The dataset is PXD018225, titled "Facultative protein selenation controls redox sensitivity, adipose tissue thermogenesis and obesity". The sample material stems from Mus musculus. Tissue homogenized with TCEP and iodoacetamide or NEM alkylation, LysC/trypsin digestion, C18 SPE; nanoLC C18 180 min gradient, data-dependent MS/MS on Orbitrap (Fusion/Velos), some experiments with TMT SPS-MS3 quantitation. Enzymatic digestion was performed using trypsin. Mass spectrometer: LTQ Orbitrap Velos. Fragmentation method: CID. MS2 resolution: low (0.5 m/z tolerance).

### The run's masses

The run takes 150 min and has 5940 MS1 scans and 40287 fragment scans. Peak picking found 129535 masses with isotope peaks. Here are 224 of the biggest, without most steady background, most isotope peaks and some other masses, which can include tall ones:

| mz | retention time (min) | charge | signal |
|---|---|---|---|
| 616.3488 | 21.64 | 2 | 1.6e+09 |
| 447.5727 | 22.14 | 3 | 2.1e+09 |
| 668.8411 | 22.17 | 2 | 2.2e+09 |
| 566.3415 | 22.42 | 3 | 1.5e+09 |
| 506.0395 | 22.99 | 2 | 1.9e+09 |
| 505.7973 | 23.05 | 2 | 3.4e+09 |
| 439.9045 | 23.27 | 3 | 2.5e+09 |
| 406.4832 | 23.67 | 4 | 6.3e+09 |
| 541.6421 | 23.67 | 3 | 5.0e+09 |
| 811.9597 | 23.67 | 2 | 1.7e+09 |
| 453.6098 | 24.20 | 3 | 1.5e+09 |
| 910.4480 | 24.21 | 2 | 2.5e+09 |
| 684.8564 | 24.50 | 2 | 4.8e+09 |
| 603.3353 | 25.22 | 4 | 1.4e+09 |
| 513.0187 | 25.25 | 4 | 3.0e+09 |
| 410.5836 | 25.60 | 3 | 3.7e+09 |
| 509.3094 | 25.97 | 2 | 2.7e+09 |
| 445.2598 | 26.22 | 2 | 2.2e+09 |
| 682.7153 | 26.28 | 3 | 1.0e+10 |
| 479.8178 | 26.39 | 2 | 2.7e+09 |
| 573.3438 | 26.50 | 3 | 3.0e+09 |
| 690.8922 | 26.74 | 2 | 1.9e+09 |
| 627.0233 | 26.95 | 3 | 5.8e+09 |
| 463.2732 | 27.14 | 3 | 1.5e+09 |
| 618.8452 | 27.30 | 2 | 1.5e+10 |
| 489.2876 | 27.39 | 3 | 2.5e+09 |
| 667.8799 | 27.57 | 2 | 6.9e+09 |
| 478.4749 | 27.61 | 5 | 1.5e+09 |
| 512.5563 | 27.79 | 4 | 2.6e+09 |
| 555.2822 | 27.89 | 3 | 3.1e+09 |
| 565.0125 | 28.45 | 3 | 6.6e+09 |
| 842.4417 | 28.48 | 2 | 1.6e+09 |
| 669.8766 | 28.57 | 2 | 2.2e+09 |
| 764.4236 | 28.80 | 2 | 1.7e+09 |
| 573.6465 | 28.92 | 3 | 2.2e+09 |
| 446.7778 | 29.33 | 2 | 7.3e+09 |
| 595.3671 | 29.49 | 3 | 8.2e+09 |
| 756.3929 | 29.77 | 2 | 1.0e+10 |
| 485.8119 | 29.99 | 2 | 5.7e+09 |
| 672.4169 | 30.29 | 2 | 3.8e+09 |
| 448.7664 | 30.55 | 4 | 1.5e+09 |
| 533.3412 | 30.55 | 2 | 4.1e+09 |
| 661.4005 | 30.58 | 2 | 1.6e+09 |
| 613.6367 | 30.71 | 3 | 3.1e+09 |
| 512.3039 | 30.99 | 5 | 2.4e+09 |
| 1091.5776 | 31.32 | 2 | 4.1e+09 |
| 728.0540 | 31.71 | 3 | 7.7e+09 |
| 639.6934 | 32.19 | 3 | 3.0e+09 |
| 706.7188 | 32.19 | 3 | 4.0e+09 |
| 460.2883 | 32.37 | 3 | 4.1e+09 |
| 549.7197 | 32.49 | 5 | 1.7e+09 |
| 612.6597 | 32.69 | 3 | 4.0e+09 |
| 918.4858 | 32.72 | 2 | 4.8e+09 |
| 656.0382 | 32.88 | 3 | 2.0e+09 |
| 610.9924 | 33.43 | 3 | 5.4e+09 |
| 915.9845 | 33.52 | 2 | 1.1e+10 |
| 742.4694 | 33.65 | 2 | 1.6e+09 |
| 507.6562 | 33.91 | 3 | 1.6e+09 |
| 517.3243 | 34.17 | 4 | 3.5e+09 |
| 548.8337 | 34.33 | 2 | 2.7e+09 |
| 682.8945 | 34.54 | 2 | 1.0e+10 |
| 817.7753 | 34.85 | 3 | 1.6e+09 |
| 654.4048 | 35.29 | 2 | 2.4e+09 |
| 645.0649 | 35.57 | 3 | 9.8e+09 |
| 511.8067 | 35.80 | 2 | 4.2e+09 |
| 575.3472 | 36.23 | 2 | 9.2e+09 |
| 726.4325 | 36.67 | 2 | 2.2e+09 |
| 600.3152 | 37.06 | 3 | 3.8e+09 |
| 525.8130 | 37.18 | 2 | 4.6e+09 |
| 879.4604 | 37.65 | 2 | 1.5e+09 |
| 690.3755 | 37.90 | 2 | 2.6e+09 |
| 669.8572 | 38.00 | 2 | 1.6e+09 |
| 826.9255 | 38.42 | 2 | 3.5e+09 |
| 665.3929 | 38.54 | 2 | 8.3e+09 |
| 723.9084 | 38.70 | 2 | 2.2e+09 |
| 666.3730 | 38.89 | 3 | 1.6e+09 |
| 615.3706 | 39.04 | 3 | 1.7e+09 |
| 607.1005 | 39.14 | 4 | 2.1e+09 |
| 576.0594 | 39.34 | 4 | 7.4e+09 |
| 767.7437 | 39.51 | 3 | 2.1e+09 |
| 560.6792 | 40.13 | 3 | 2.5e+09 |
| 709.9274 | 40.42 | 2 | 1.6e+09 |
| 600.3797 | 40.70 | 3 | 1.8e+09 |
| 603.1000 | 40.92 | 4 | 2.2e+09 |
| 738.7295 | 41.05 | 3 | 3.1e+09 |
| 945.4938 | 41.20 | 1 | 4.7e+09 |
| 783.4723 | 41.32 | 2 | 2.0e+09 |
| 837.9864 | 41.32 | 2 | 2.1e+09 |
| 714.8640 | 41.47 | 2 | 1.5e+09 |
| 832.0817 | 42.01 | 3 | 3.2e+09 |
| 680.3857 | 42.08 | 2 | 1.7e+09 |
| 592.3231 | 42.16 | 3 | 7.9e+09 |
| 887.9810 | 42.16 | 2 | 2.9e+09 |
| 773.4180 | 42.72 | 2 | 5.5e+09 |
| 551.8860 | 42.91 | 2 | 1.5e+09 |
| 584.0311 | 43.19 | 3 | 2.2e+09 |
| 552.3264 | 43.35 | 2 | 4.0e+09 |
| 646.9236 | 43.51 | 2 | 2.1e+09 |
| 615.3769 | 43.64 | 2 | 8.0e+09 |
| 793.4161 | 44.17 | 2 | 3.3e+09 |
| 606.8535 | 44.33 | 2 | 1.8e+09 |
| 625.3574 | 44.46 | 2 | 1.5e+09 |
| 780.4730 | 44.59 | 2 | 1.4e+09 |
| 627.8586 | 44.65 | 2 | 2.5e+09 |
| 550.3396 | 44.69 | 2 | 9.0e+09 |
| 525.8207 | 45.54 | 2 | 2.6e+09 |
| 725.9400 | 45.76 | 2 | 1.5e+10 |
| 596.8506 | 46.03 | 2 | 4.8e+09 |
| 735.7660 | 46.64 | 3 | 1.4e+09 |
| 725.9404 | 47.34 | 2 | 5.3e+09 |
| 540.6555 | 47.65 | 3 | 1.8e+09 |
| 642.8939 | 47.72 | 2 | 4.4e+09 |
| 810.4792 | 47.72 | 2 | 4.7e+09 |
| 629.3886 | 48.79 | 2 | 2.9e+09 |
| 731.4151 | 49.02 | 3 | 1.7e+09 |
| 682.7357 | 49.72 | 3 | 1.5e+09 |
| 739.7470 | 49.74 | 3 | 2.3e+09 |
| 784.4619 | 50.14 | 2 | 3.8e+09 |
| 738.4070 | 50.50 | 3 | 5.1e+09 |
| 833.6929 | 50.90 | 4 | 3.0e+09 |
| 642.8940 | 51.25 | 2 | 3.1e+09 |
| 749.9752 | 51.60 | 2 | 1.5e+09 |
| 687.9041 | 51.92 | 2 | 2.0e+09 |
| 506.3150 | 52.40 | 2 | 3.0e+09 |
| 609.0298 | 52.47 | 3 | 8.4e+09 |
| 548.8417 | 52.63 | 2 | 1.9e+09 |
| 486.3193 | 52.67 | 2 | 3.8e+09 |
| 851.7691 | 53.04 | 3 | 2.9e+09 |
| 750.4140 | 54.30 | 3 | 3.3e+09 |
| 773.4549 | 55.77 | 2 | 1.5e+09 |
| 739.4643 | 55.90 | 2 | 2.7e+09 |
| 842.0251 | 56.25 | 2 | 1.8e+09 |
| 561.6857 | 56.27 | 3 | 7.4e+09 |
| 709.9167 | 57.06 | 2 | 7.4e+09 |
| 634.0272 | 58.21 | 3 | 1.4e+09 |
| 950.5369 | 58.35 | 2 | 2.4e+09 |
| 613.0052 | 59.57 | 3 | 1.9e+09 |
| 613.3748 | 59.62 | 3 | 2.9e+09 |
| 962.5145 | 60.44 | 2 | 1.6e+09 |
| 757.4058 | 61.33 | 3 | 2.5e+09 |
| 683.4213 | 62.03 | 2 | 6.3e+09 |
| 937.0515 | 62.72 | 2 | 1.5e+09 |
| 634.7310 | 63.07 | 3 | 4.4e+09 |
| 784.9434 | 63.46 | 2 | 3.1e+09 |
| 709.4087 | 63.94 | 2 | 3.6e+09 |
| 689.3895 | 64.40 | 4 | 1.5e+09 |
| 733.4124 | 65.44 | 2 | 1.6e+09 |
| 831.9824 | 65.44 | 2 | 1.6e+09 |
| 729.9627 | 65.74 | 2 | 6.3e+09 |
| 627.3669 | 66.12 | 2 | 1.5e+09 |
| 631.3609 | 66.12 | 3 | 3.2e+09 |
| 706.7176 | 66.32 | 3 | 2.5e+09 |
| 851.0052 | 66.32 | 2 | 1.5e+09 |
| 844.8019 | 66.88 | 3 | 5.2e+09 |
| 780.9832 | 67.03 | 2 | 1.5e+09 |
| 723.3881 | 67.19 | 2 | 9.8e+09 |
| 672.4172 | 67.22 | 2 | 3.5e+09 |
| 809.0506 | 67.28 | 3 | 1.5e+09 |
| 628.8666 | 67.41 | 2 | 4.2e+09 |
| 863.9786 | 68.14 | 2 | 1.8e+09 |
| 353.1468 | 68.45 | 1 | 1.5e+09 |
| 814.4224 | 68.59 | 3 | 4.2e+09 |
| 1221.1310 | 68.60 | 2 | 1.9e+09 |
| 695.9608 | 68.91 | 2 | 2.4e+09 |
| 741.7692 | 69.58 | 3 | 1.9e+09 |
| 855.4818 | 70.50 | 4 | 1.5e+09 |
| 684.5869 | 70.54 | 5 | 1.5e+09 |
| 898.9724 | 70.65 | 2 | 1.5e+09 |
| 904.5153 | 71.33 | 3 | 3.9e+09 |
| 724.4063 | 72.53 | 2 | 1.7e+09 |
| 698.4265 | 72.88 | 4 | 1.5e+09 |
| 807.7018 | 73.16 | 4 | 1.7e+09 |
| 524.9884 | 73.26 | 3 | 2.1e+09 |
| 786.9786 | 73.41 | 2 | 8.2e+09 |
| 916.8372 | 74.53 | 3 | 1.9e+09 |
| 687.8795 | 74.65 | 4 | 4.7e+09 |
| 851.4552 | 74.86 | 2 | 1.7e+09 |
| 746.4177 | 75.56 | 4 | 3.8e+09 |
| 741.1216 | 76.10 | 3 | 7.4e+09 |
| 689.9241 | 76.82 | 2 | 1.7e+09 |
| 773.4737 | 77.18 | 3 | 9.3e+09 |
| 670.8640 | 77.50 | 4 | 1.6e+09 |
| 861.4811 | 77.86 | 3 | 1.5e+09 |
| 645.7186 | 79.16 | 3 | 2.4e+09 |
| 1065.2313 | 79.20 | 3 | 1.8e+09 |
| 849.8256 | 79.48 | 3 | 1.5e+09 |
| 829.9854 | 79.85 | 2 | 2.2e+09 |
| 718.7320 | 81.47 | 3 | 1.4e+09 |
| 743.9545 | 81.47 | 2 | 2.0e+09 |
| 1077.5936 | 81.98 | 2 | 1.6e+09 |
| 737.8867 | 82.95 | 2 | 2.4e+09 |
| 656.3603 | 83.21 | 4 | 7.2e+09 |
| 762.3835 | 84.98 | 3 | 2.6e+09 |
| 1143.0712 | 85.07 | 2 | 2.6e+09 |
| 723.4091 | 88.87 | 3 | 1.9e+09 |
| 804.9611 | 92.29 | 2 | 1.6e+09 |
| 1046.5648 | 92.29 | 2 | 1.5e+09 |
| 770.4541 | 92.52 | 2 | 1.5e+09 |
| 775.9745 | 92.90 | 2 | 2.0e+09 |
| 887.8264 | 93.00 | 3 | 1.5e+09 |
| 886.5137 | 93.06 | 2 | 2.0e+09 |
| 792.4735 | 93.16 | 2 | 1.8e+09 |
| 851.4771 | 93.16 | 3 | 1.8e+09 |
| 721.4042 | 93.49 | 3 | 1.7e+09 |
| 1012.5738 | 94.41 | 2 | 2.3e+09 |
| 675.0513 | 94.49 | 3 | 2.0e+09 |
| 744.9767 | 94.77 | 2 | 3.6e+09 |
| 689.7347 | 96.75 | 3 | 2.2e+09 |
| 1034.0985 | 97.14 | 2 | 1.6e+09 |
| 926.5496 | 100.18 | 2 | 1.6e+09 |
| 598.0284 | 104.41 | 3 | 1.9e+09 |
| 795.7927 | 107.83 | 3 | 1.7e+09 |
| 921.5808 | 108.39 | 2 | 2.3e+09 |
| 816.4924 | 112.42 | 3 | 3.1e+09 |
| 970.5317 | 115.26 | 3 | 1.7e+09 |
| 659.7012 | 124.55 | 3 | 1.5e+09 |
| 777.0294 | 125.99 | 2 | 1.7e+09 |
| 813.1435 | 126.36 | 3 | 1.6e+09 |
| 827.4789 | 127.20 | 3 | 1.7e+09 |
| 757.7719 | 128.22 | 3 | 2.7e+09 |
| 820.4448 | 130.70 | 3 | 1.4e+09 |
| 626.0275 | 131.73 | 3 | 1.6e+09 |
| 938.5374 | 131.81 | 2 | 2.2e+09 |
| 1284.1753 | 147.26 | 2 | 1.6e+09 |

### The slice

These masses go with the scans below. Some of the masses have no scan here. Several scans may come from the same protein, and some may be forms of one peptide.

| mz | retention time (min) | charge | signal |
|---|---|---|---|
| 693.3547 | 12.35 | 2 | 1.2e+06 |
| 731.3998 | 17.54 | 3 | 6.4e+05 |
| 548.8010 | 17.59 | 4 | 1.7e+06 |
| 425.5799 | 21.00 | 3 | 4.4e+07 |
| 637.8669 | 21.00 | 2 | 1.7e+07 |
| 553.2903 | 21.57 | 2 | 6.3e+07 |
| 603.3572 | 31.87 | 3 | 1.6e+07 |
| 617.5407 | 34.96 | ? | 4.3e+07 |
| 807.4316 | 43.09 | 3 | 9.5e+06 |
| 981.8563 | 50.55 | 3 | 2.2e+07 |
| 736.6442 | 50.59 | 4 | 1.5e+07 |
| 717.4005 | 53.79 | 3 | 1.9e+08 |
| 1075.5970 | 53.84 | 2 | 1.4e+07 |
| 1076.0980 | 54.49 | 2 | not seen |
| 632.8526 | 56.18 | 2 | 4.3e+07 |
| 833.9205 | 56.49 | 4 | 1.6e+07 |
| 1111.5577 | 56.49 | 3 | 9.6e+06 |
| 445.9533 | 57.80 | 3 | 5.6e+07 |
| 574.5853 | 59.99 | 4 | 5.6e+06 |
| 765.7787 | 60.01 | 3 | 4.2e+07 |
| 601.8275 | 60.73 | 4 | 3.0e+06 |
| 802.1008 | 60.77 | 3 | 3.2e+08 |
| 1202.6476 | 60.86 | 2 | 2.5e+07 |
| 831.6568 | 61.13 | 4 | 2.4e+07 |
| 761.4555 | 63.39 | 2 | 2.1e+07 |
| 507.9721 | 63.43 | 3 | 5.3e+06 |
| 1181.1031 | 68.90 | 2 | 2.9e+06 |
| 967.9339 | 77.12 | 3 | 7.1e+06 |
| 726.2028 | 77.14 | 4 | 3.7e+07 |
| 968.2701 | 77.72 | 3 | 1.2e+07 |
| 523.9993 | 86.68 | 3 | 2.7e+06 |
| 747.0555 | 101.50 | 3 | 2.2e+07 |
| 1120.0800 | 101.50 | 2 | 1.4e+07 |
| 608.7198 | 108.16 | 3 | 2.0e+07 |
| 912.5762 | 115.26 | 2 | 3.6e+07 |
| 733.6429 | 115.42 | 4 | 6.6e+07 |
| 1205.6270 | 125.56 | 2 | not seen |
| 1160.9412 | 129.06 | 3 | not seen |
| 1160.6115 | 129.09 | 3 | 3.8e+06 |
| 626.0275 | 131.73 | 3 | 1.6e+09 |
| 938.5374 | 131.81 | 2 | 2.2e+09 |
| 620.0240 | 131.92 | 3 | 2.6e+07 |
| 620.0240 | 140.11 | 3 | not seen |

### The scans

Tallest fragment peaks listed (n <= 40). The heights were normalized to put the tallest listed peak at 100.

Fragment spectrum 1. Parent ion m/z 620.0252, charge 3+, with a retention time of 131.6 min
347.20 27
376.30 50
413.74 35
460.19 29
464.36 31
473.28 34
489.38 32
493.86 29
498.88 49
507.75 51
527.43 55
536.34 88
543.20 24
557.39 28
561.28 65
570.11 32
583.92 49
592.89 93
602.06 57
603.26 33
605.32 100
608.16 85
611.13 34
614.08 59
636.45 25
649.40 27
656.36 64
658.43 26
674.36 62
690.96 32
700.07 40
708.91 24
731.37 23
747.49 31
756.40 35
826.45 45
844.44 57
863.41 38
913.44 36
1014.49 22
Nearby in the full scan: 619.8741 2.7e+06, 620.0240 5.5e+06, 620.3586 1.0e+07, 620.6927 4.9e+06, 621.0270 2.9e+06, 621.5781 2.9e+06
Fragment ions: none made
Putative peptide: unassigned

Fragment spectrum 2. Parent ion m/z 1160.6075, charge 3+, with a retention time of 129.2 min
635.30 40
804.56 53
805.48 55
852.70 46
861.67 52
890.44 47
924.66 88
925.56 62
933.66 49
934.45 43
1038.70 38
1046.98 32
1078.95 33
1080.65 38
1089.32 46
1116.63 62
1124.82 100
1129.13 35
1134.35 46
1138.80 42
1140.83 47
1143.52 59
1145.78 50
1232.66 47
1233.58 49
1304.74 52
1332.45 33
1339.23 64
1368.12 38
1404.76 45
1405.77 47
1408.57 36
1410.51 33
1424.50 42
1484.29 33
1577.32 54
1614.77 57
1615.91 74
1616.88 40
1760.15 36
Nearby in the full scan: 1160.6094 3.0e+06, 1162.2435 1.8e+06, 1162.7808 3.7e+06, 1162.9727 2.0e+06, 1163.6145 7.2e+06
Fragment ions:
ion	m/z
y6	804.56
y8	1145.78
y9	1232.66
y11	1404.76
y13	1614.77
b12++	861.67
b14++	933.66
b16++	1038.70
b17++	1089.32
b18++	1124.82
b6 or b13++	890.44
y11 isotope	1405.77
Putative peptide: (+229.16)-VPVLDHWWQTETGSPITASC(+125.05)IGLGNSK(+229.16)
Confidence in the match: good

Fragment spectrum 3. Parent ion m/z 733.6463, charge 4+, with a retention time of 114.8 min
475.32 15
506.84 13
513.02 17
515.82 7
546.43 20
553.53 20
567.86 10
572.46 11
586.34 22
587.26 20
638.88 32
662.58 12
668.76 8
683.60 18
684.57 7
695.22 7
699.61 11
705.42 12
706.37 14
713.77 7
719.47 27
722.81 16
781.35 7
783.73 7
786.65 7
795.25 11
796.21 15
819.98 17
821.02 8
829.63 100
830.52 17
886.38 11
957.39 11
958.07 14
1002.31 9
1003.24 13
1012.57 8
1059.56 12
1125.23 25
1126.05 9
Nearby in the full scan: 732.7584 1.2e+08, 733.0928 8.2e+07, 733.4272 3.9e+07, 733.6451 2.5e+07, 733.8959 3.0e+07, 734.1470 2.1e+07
Fragment ions:
ion	m/z
y2	475.32
y3	546.43
y4	683.60
y13++	781.35
y14++	829.63
y14+++	553.53
y17++	1002.31
y17+++	668.76
b4	586.34
b8++	515.82
b18++	1003.24
b19++	1059.56
b20++	1125.23
b8-H2O	1012.57
a5	705.42
y4 isotope	684.57
Putative peptide: (+229.16)-VEGAFPVTMLPGDGVGPELMHAVK(+229.16) with a sodium ion in place of a proton (+21.982 Da) (unlocalised)
Confidence in the match: tentative

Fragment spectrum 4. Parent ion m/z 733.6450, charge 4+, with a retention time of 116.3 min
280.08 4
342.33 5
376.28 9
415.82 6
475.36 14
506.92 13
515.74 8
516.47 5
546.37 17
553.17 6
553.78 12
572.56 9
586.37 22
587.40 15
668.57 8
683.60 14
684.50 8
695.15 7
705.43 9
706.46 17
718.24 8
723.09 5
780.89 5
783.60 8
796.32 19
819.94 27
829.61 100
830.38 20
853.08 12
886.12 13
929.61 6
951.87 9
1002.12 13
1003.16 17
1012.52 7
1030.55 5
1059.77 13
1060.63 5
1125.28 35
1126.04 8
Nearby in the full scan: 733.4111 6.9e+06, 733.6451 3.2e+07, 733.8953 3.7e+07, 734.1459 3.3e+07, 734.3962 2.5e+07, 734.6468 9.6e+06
Fragment ions:
ion	m/z
y1	376.28
y2	475.36
y3	546.37
y4	683.60
y4++	342.33
y13++	780.89
y14++	829.61
y15++	886.12
y16++	951.87
y17++	1002.12
y17+++	668.57
b4	586.37
b6++	415.82
b8	1030.55
b13++	783.60
b18++	1003.16
b19++	1059.77
b20++	1125.28
b8-H2O	1012.52
a5	705.43
Putative peptide: (+229.16)-VEGAFPVTMLPGDGVGPELMHAVK(+229.16), carrying a sodium ion in place of a proton (+21.982 Da) at an undetermined site
Confidence in the match: good

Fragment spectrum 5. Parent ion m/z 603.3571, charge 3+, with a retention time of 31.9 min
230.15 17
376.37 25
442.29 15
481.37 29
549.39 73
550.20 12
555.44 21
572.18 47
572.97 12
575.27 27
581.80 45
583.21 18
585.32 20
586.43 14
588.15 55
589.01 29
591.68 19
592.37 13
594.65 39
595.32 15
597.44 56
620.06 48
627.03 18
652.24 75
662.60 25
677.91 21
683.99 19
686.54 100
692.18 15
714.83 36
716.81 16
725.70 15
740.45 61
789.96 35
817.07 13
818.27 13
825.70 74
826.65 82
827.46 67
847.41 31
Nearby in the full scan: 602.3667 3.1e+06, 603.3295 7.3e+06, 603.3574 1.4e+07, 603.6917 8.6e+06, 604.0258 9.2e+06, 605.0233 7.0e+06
Fragment ions:
ion	m/z
y1	376.37
y5	847.41
y9++	683.99
y10++	740.45
b2	442.29
b3	555.44
b6++	481.37
b9++	652.24
b10++	716.81
precursor-H2O+++	597.44
Putative peptide: (+229.16)-VLIYSRPNMEK(+229.16)
Confidence in the match: firm

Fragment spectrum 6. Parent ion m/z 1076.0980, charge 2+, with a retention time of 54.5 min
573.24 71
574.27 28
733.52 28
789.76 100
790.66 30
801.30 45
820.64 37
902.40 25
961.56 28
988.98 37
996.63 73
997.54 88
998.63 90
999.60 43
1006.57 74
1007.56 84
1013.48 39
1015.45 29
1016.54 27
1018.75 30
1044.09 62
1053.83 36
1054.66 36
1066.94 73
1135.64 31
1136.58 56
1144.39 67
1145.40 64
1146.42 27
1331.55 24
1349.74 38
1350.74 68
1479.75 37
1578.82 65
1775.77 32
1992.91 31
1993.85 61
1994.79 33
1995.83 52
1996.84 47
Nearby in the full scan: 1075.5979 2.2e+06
Fragment ions:
ion	m/z
y2	733.52
y3	820.64
y4	1006.57
y5	1135.64
y7	1349.74
b2	573.24
b4	801.30
b5	902.40
b6	1015.45
b7	1144.39
b2 isotope	574.27
Putative peptide: (+229.16)-C(+125.05)DVETLEWSK(+229.16)K(+229.16) at M+1
Confidence in the match: firm

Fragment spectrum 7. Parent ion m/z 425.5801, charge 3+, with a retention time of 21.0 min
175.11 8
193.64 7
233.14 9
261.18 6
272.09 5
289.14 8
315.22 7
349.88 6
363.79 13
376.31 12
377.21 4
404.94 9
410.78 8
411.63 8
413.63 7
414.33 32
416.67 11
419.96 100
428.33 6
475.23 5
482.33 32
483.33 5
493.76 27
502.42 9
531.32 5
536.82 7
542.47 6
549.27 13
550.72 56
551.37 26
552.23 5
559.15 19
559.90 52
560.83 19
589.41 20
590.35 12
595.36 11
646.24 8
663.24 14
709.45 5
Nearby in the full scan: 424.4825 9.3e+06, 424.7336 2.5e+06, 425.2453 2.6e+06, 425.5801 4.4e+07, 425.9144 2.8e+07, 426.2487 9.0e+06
Fragment ions:
ion	m/z
y1	175.11
y2	289.14
y4	549.27
y5	663.24
b1++	193.64
b4++	363.79
b5++	428.33
b6++	493.76
b7++	550.72
y2-NH3	272.09
y5-NH3	646.24
b2-NH3	482.33
b3-NH3	595.36
b4-NH3	709.45
b2-NH3 isotope	483.33
Putative peptide: (+229.16)-RLLNEMNR
Confidence in the match: firm

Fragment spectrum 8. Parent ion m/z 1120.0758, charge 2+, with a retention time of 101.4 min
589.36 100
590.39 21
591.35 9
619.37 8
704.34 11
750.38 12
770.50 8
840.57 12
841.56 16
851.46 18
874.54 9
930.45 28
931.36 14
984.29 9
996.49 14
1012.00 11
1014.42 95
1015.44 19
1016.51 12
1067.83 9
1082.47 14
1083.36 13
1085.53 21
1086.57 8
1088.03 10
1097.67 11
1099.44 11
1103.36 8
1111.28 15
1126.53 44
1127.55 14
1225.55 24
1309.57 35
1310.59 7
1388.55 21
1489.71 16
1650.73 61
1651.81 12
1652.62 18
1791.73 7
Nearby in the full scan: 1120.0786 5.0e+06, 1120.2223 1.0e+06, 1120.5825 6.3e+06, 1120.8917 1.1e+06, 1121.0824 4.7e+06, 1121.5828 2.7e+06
Fragment ions:
ion	m/z
y5	589.36
y6	704.34
y8	930.45
y10	1126.53
y11	1225.55
y13	1489.71
y16	1791.73
b4	619.37
b5	750.38
b6	851.46
b7	1014.42
b10	1309.57
b13	1650.73
b7-H2O	996.49
a8	1085.53
y12 or b11-H2O	1388.55
precursor-H2O++	1111.28
y5 isotope	590.39
y8 isotope	931.36
b7 isotope	1015.44
y10 isotope	1127.55
b10 isotope	1310.59
b13 isotope	1651.81
Putative peptide: (+229.16)-AFNGMTYVPVPEDGPFLR
Confidence in the match: firm

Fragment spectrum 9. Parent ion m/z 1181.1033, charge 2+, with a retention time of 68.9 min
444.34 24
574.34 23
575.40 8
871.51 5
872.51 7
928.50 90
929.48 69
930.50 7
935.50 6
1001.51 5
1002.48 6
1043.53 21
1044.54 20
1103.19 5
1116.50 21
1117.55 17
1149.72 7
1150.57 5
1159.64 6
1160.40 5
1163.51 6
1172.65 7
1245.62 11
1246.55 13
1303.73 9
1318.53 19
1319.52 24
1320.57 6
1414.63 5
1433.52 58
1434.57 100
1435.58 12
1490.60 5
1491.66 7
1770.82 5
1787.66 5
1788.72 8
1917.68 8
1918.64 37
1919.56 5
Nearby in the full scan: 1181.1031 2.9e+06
Fragment ions:
ion	m/z
y3	574.34
y6	871.51
y7	928.50
y8	1043.53
y10	1245.62
b2	444.34
b6	872.51
b7	1001.51
b8	1116.50
b10	1318.53
b11	1433.52
b12	1490.60
b15	1787.66
b15-NH3	1770.82
y3 isotope	575.40
b8 isotope	1117.55
Putative peptide: (+229.16)-VDPSLMEDSDDGPSLPTK(+229.16)
Confidence in the match: good

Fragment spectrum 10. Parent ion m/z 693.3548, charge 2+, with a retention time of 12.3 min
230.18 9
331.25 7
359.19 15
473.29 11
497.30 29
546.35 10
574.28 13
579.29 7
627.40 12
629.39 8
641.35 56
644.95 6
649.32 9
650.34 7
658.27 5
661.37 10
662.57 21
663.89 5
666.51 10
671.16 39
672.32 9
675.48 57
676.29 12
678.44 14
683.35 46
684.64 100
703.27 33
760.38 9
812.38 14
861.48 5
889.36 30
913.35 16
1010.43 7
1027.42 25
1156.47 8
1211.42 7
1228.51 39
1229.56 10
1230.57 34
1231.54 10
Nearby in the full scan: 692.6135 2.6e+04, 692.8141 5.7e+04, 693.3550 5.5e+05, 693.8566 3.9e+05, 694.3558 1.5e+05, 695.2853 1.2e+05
Fragment ions: none made
Putative peptide: no peptide assigned

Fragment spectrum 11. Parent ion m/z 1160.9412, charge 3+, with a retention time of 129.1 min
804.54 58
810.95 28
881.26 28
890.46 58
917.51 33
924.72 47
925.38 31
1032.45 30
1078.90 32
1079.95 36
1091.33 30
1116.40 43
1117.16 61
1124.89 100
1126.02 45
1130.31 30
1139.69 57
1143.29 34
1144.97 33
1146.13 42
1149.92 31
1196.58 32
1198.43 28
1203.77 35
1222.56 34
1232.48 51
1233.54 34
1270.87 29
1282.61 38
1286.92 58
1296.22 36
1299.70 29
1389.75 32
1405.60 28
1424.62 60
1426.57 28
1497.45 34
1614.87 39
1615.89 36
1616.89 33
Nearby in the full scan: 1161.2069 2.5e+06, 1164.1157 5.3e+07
Fragment ions:
ion	m/z
y6	804.54
y7	917.51
y9	1232.48
y13	1614.87
y21++	1296.22
b18++	1124.89
b20++	1282.61
b23++	1424.62
b13-H2O++	881.26
b6 or b13++	890.46
y9 isotope	1233.54
y13 isotope	1615.89
Putative peptide: (+229.16)-VPVLDHWWQ(+0.98)TETGSPITASC(+125.05)IGLGNSK(+229.16)
Confidence in the match: speculative
Other contenders: (+229.16)-VPVLDHWWQTETGSPITASC(+125.05)IGLGNSK(+229.16) at M+1 (speculative)
The 1 Da shift has two readings: isotope or deamidation.

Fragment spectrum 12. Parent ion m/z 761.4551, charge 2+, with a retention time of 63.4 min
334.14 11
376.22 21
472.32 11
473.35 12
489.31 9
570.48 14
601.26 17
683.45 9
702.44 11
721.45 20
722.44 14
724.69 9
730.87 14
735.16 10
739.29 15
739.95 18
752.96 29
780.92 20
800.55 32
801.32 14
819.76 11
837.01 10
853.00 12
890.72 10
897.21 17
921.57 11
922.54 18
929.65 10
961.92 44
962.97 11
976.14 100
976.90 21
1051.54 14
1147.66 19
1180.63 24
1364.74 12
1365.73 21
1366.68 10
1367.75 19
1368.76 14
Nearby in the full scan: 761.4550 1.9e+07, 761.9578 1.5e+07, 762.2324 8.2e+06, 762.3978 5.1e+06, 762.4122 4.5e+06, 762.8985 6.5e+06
Fragment ions:
ion	m/z
y1	376.22
y2	489.31
y4	721.45
y6	921.57
b2	472.32
b3	601.26
b4	702.44
Putative peptide: (+229.16)-LEETVTMLK(+229.16)
Confidence in the match: firm

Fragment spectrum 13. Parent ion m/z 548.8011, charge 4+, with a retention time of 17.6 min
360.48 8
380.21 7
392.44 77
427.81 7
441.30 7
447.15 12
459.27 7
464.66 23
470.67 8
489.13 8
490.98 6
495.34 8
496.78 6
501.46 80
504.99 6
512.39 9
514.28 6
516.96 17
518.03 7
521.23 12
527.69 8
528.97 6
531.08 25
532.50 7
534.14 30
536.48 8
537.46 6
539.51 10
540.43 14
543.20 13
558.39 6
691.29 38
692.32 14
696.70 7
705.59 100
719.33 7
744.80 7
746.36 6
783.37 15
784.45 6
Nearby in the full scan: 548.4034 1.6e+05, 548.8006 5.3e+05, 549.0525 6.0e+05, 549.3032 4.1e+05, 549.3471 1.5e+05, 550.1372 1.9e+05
Fragment ions:
ion	m/z
y4	459.27
y7	783.37
y7++	392.44
y14+++	501.46
b3	489.13
b5	691.29
b11+++	447.15
b12++	705.59
b5 isotope	692.32
y7 isotope	784.45
Putative peptide: (+229.16)-SATSDIRPGHSAPQVVQGR
Confidence in the match: firm

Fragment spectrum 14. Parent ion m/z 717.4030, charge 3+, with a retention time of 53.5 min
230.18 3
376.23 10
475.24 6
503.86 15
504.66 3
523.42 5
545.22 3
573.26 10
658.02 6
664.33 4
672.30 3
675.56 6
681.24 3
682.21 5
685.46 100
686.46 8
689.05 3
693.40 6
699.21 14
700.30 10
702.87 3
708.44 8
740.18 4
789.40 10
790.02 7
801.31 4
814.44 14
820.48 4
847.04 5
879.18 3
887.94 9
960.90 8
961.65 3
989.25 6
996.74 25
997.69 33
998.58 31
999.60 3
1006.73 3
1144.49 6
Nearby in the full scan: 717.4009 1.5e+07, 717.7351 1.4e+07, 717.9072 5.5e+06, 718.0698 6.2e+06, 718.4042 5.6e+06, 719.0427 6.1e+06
Fragment ions:
ion	m/z
y1	376.23
y3	820.48
y4	1006.73
y4++	503.86
y7++	675.56
y8++	740.18
y9++	789.40
y10++	847.04
b2	573.26
b3	672.30
b4	801.31
b7	1144.49
b10++	887.94
a2	545.22
Putative peptide: (+229.16)-C(+125.05)DVETLEWSK(+229.16)K(+229.16)
Confidence in the match: firm

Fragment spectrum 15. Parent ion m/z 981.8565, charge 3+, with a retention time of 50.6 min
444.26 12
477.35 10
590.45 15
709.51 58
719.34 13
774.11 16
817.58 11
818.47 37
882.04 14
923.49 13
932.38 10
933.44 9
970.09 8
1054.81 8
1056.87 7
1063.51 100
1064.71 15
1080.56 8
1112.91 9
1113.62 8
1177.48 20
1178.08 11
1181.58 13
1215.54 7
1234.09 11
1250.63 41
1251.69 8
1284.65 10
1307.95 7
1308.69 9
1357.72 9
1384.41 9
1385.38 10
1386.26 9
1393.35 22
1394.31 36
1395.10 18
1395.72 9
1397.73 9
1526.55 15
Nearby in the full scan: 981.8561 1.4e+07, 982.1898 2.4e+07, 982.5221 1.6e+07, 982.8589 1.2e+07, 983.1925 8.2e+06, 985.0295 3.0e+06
Fragment ions:
ion	m/z
y2	477.35
y3	590.45
y4	719.34
y5	818.47
y7	1080.56
y8	1181.58
y10	1397.73
y11	1526.55
y14++	1056.87
y17++	1215.54
y18++	1250.63
y19++	1307.95
b2	444.26
b9++	709.51
b10++	774.11
b11++	817.58
b12++	882.04
b13++	932.38
b15++	1063.51
b16++	1112.91
b17++	1177.48
b18++	1234.09
b13-H2O++	923.49
b19++ or b8-H2O	1284.65
Putative peptide: (+229.16)-VDASTQK(+229.16)NDESETFDVELTK(+229.16)
Confidence in the match: firm

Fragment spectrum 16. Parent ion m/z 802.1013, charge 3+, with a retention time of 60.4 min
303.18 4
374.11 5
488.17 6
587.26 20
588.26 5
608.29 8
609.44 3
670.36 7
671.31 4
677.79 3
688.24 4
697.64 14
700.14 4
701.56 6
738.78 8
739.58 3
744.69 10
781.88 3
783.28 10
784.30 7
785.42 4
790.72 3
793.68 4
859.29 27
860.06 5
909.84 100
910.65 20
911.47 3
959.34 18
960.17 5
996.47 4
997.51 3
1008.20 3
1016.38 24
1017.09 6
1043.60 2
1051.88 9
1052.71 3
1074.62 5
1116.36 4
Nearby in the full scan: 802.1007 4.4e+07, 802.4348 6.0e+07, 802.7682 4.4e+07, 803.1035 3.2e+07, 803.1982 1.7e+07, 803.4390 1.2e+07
Fragment ions:
ion	m/z
y6	608.29
y10++	697.64
y13++	859.29
y14++	909.84
y15++	959.34
y17++	1051.88
b2	303.18
b4	488.17
b5	587.26
b6	688.24
b6-H2O	670.36
b7-H2O	783.28
y16++ or b15++	1016.38
b5 isotope	588.26
y6 isotope	609.44
Putative peptide: (+42.01)-MEANVTIPIWQNK(+229.16)PHGAAR
Confidence in the match: firm

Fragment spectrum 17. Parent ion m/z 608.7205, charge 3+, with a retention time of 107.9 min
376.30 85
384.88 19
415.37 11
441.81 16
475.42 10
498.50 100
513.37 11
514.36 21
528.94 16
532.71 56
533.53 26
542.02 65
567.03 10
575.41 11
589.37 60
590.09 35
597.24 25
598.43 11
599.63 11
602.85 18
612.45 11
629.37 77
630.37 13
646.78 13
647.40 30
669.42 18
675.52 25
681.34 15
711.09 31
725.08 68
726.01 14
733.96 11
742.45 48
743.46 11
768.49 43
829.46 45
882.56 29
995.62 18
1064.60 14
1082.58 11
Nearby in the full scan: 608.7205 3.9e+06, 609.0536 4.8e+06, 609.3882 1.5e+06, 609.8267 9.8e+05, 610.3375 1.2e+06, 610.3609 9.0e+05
Fragment ions:
ion	m/z
y1	376.30
y2	475.42
y4	629.37
y5	742.45
y6	829.46
y6++	415.37
y8++	528.94
b3	513.37
b4	612.45
b5	669.42
b6	768.49
b6++	384.88
b7	882.56
b7++	441.81
b8	995.62
b8++	498.50
b9	1082.58
b9++	542.02
b11++	646.78
b12++	675.52
b13++	725.08
y3-H2O	514.36
b10-H2O++	589.37
precursor-H2O+++	602.85
y4 isotope	630.37
y5 isotope	743.46
Putative peptide: (+229.16)-LGLVGVNLSLD(-18.01)GVK(+229.16)
Confidence in the match: fair

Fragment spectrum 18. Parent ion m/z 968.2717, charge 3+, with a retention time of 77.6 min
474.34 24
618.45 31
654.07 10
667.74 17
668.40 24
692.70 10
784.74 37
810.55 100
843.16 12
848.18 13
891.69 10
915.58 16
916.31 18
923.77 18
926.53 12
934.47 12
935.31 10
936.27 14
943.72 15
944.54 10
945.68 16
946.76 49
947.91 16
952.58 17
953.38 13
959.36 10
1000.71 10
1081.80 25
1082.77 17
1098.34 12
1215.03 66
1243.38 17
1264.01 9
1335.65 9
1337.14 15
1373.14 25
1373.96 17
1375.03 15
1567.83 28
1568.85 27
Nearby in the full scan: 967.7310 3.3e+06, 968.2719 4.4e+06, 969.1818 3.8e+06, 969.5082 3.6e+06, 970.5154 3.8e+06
Fragment ions:
ion	m/z
y4	945.68
y9	1567.83
y9++	784.74
y15++	1215.03
y15+++	810.55
b2	474.34
b7++	618.45
b8++	667.74
y9 isotope	1568.85
Putative peptide: (+229.16)-EDPLK(+229.16)GHVPLALC(+125.05)VLK(+229.16)K(+229.16) at M+1
Confidence in the match: fair

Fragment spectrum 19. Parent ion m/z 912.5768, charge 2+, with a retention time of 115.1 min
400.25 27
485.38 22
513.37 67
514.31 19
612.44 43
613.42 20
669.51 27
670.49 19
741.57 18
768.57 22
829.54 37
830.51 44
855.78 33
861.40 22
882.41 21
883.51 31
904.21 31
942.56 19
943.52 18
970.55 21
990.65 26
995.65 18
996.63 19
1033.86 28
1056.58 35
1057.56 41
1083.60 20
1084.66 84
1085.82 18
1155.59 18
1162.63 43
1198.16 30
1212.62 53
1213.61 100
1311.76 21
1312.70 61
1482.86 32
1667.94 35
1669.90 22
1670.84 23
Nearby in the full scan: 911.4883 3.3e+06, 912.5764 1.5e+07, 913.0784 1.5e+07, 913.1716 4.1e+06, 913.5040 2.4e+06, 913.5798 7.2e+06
Fragment ions:
ion	m/z
y6	829.54
y7	942.56
y8	1056.58
y9	1155.59
y10	1212.62
y11	1311.76
y13++	741.57
b2	400.25
b3	513.37
b4	612.44
b5	669.51
b6	768.57
b8	995.65
a3	485.38
b3 isotope	514.31
b4 isotope	613.42
Putative peptide: (+229.16)-LGLVGVNLSLD(-18.01)GVK(+229.16)
Confidence in the match: tentative
Other contenders: (+229.16)-LGLVGVNLS(-18.01)LDGVK(+229.16) (speculative)
The fragments leave the site open.

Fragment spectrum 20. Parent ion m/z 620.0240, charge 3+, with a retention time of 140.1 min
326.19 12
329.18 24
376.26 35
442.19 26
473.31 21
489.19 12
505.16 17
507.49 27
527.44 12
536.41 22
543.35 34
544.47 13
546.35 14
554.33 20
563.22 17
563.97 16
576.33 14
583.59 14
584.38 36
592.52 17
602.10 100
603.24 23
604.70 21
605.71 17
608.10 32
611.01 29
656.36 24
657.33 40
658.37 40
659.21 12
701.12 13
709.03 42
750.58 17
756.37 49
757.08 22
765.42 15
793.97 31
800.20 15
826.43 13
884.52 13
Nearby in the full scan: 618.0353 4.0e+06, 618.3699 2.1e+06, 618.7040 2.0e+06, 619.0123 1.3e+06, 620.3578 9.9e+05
Fragment ions:
ion	m/z
y3	329.18
y4	442.19
y5	543.35
y6	656.36
y12++	608.10
y14++	701.12
b10++	602.10
b11++	658.37
b12++	709.03
b13++	765.42
b14++	793.97
b9-H2O++	536.41
b13-H2O++	756.37
y8 or b6-H2O	826.43
y5 isotope	544.47
Putative peptide: (+229.16)-DLVSSLTSGLLTIGD(-18.01)R
Confidence in the match: good

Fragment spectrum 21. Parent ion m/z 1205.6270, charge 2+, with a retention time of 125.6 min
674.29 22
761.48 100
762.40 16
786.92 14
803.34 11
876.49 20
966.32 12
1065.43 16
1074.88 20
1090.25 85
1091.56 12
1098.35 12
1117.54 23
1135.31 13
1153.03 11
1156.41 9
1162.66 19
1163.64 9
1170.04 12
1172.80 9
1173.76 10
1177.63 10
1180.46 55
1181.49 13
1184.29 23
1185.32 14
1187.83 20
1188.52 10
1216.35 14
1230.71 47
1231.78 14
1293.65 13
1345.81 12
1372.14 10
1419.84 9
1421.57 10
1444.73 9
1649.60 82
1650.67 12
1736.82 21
Fragment ions:
ion	m/z
y7	761.48
y8	876.49
y11	1117.54
y12	1230.71
y13	1345.81
y14	1444.73
y16	1736.82
b4	674.29
b5	803.34
b6	966.32
b7	1065.43
b8	1180.46
b9	1293.65
b11	1421.57
b13	1649.60
b8-H2O	1162.66
y7 isotope	762.40
b8-H2O isotope	1163.64
b8 isotope	1181.49
y12 isotope	1231.78
b13 isotope	1650.67
Putative peptide: (+229.16)-EEADEYVDIGALN(+0.98)GIFVLGR
Confidence in the match: good

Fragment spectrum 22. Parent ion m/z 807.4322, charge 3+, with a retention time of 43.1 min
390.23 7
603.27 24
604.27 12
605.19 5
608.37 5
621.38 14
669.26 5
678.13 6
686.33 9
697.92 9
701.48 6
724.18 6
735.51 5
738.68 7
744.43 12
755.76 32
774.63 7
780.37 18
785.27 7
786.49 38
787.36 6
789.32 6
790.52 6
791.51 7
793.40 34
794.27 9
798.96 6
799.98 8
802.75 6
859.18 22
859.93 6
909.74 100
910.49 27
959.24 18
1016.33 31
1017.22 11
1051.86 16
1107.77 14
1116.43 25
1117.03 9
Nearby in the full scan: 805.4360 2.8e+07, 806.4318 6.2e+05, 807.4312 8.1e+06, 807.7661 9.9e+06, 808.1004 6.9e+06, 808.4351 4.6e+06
Compared with scan 16, this peptide measures about 15.99 Da heavier. Shared peaks include that scan's y6, y13++, y14++, y15++ and y17++. Shifted by that mass: scan 16's b5 to 603.27.
Fragment ions:
ion	m/z
y6	608.37
y12++	802.75
y13++	859.18
y14++	909.74
y15++	959.24
y16++	1016.33
y17++	1051.86
y17+++	701.48
y18++	1116.43
y18+++	744.43
b3	390.23
b5	603.27
b6-H2O	686.33
Putative peptide: (+42.01)-M(+15.99)EANVTIPIWQNK(+229.16)PHGAAR
Confidence in the match: firm

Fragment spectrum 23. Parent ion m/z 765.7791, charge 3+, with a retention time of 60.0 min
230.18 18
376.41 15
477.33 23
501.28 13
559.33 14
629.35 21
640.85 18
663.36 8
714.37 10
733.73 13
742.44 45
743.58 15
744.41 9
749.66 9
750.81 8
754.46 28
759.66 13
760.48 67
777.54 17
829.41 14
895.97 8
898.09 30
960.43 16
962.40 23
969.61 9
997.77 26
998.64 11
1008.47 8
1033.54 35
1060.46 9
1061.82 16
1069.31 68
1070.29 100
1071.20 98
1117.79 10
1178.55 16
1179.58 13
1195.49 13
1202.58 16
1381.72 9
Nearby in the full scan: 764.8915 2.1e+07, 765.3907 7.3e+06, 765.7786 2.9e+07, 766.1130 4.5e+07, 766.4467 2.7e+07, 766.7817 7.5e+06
Fragment ions:
ion	m/z
y1	376.41
y2	477.33
y3	663.36
y4	760.48
y5	1117.79
y5++	559.33
y6++	640.85
y8++	777.54
y10++	898.09
y11++	962.40
b3	501.28
b4	629.35
b5	742.44
b6	829.41
b8	1178.55
b12++	960.43
b5 isotope	743.58
b8 isotope	1179.58
Putative peptide: (+229.16)-AAEQISWYK(+229.16)PWTK(+229.16)
Confidence in the match: firm

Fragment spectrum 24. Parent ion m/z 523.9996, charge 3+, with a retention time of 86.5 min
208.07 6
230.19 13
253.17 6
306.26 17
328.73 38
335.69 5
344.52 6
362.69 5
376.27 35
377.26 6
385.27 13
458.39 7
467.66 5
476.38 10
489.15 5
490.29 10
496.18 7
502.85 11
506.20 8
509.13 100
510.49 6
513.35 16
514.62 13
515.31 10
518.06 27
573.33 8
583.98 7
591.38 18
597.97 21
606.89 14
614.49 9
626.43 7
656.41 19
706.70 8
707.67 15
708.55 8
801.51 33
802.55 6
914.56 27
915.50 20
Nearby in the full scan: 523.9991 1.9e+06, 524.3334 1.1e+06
Fragment ions: none made
Putative peptide: unidentified

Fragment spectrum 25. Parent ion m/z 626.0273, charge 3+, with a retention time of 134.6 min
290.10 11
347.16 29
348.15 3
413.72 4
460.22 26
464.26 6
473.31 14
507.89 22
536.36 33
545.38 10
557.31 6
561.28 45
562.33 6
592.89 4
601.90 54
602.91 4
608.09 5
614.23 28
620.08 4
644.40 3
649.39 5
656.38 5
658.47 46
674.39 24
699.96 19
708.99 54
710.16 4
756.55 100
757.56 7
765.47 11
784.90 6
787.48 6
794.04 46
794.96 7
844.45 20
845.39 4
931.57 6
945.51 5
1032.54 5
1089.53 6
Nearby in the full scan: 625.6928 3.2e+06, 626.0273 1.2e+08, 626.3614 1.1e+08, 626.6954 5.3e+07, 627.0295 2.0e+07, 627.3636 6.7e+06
Relative to scan 20, the neutral mass is about 18.01 Da heavier. Shared peaks include that scan's b10++, b11++, b12++, b13++ and b14++. Moved by the same mass: that scan's y3 to 347.16, y4 to 460.22, y5 to 561.28, y6 to 674.39.
Fragment ions:
ion	m/z
y2	290.10
y3	347.16
y4	460.22
y5	561.28
y6	674.39
y7	787.48
y9	931.57
b3	557.31
b4	644.40
b7	945.51
b7++	473.31
b9	1089.53
b9++	545.38
b10++	601.90
b11++	658.47
b12++	708.99
b13++	765.47
b14++	794.04
y6-H2O	656.38
b9-H2O++	536.36
b10-H2O++	592.89
b11-H2O++	649.39
b12-H2O++	699.96
b13-H2O++	756.55
b14-H2O++	784.90
b8-H2O++ or y10-H2O++	507.89
y8 or b6	844.45
precursor-H2O+++	620.08
y5 isotope	562.33
Putative peptide: (+229.16)-DLVSSLTSGLLTIGDR
Confidence in the match: firm

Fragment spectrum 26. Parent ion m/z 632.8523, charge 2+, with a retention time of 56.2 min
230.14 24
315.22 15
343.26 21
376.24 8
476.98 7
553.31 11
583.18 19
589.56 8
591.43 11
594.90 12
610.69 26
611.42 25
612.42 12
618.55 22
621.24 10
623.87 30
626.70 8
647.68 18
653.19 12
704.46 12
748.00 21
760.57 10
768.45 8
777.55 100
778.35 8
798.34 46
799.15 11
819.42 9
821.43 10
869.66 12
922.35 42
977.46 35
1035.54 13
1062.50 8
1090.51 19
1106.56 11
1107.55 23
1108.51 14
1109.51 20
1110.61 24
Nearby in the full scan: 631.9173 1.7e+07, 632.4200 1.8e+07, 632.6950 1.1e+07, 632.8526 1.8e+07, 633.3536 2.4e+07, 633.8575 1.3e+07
Fragment ions:
ion	m/z
y6	821.43
y7	922.35
b1	343.26
b3	591.43
b4	819.42
b6	977.46
b7	1090.51
a1	315.22
a7	1062.50
precursor-H2O++	623.87
Putative peptide: (+229.16)-ITFC(+125.05)TGIR
Confidence in the match: firm

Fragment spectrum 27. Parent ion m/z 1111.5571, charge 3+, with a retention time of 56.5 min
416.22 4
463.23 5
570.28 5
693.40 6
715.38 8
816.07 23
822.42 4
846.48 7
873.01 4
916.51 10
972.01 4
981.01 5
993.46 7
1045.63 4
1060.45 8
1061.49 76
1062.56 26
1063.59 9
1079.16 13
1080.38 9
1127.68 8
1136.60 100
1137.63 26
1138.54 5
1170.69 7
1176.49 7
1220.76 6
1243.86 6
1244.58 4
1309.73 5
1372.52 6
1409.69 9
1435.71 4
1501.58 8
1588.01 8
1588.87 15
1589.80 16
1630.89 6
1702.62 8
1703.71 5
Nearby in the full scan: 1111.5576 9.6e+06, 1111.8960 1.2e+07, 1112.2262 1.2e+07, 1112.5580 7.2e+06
Fragment ions:
ion	m/z
y2	463.23
y4	693.40
y5	822.42
y8	1061.49
y9	1176.49
y11	1630.89
y11++	816.07
y12++	873.01
y14++	981.01
y15++	1045.63
y17++	1170.69
y18++	1244.58
y19++	1309.73
y21++	1409.69
b2	416.22
b5	715.38
b6	846.48
b7	993.46
b10	1372.52
b11	1501.58
b12	1588.87
b13	1702.62
b15++	1079.16
b16++	1136.60
b18++	1220.76
b22++	1435.71
y14-H2O++	972.01
y13++ or y20+++	916.51
y8 isotope	1062.56
b12 isotope	1589.80
b13 isotope	1703.71
Putative peptide: (+229.16)-GEVAEMFSYEESNPK(+229.16)DPAAETESK(+229.16)
Confidence in the match: firm

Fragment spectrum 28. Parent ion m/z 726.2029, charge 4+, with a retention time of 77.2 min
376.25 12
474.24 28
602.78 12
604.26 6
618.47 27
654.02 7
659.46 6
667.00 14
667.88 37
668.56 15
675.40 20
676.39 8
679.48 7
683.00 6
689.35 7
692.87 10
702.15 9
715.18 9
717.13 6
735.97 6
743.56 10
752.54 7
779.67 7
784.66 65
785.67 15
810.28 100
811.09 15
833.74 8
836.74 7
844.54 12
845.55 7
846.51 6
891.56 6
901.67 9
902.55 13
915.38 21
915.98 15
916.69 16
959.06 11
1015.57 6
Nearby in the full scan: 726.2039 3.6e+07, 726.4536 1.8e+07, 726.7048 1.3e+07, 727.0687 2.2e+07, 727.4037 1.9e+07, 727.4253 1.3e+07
Fragment ions:
ion	m/z
y1	376.25
y7++	679.48
y8++	735.97
y9++	784.66
y11++	902.55
y15+++	810.28
b2	474.24
b7++	618.47
b8++	667.88
Putative peptide: (+229.16)-EDPLK(+229.16)GHVPLALC(+125.05)VLK(+229.16)K(+229.16)
Confidence in the match: firm

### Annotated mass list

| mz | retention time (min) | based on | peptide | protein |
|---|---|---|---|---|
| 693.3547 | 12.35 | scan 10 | unknown | - |
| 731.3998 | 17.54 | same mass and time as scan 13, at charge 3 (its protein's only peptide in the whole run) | (+229.16)-SATSDIRPGHSAPQVVQGR | Nhsl2 (rests on one peptide) |
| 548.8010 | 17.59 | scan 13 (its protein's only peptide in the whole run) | (+229.16)-SATSDIRPGHSAPQVVQGR | Nhsl2 (rests on one peptide) |
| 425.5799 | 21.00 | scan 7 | (+229.16)-RLLNEMNR | Dpep1 |
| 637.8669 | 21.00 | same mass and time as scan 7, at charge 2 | (+229.16)-RLLNEMNR | Dpep1 |
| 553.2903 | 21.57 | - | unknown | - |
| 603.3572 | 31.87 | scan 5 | (+229.16)-VLIYSRPNMEK(+229.16) | Acss3 |
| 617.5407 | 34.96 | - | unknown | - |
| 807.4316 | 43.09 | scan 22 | (+42.01)-M(+15.99)EANVTIPIWQNK(+229.16)PHGAAR | Mtfr1l |
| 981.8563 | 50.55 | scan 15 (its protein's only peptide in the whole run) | (+229.16)-VDASTQK(+229.16)NDESETFDVELTK(+229.16) | Mpdz (rests on one peptide) |
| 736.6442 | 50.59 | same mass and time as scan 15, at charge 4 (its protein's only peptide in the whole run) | (+229.16)-VDASTQK(+229.16)NDESETFDVELTK(+229.16) | Mpdz (rests on one peptide) |
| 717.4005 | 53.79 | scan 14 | (+229.16)-C(+125.05)DVETLEWSK(+229.16)K(+229.16) | Acss3 |
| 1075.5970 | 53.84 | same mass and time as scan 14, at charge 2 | (+229.16)-C(+125.05)DVETLEWSK(+229.16)K(+229.16) | Acss3 |
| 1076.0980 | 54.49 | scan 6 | (+229.16)-C(+125.05)DVETLEWSK(+229.16)K(+229.16) at M+1 | Acss3 |
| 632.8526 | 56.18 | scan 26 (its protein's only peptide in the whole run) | (+229.16)-ITFC(+125.05)TGIR | Psmd4 (rests on one peptide) |
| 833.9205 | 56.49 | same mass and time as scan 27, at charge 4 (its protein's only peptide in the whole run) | (+229.16)-GEVAEMFSYEESNPK(+229.16)DPAAETESK(+229.16) | Hm13 (rests on one peptide) |
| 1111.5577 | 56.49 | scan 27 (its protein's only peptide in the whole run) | (+229.16)-GEVAEMFSYEESNPK(+229.16)DPAAETESK(+229.16) | Hm13 (rests on one peptide) |
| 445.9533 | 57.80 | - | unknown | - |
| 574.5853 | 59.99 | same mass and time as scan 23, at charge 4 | (+229.16)-AAEQISWYK(+229.16)PWTK(+229.16) | Acss3 |
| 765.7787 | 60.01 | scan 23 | (+229.16)-AAEQISWYK(+229.16)PWTK(+229.16) | Acss3 |
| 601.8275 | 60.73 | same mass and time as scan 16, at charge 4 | (+42.01)-MEANVTIPIWQNK(+229.16)PHGAAR | Mtfr1l |
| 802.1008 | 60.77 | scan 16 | (+42.01)-MEANVTIPIWQNK(+229.16)PHGAAR | Mtfr1l |
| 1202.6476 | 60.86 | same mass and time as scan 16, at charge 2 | (+42.01)-MEANVTIPIWQNK(+229.16)PHGAAR | Mtfr1l |
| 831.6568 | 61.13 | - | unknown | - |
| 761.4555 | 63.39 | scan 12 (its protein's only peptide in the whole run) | (+229.16)-LEETVTMLK(+229.16) | Gxylt1 (rests on one peptide) |
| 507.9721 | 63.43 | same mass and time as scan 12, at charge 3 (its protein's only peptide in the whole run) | (+229.16)-LEETVTMLK(+229.16) | Gxylt1 (rests on one peptide) |
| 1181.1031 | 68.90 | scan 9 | (+229.16)-VDPSLMEDSDDGPSLPTK(+229.16) | Rer1 |
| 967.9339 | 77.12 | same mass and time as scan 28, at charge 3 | (+229.16)-EDPLK(+229.16)GHVPLALC(+125.05)VLK(+229.16)K(+229.16) | Acss3 |
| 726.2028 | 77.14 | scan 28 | (+229.16)-EDPLK(+229.16)GHVPLALC(+125.05)VLK(+229.16)K(+229.16) | Acss3 |
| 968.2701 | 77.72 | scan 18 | (+229.16)-EDPLK(+229.16)GHVPLALC(+125.05)VLK(+229.16)K(+229.16) at M+1 (uncertain) | Acss3, if the peptide is right |
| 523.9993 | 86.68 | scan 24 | unknown | - |
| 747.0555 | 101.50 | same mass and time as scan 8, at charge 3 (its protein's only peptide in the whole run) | (+229.16)-AFNGMTYVPVPEDGPFLR | Ap5m1 (rests on one peptide) |
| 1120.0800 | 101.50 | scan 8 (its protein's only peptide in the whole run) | (+229.16)-AFNGMTYVPVPEDGPFLR | Ap5m1 (rests on one peptide) |
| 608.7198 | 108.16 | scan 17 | (+229.16)-LGLVGVNLSLD(-18.01)GVK(+229.16) (uncertain) | Acly, if the peptide is right |
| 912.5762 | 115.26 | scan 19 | (+229.16)-LGLVGVNLSLD(-18.01)GVK(+229.16) (only a guess) | Acly, if the peptide is right |
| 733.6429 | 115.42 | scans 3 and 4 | (+229.16)-VEGAFPVTMLPGDGVGPELMHAVK(+229.16) plus a sodium ion in place of a proton (+21.982 Da), site not determined | Idh3b |
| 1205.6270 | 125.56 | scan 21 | (+229.16)-EEADEYVDIGALN(+0.98)GIFVLGR | Acly |
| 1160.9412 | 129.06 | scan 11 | (+229.16)-VPVLDHWWQ(+0.98)TETGSPITASC(+125.05)IGLGNSK(+229.16) (only a guess) | Acss3, if the peptide is right |
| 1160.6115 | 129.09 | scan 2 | (+229.16)-VPVLDHWWQTETGSPITASC(+125.05)IGLGNSK(+229.16) | Acss3 |
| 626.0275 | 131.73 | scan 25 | (+229.16)-DLVSSLTSGLLTIGDR | Acly |
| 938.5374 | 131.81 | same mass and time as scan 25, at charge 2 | (+229.16)-DLVSSLTSGLLTIGDR | Acly |
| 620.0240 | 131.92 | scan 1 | unknown | - |
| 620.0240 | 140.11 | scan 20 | (+229.16)-DLVSSLTSGLLTIGD(-18.01)R | Acly |

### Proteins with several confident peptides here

- Scans 2, 5, 6, 14, 23 and 28: 5 peptides of Acyl-CoA synthetase short-chain family member 3, mitochondrial (Acss3, Q14DH7). These scans cover residues 75-87, 247-257, 423-433, 437-463 and 585-601 of its 682 residues. Scans 11 and 18 may belong here too.
- Scans 20, 21 and 25: 2 peptides of ATP-citrate synthase (Acly, Q91V92). These scans cover residues 909-924 and 1036-1055 of its 1091 residues. Scans 17 and 19 may belong here too.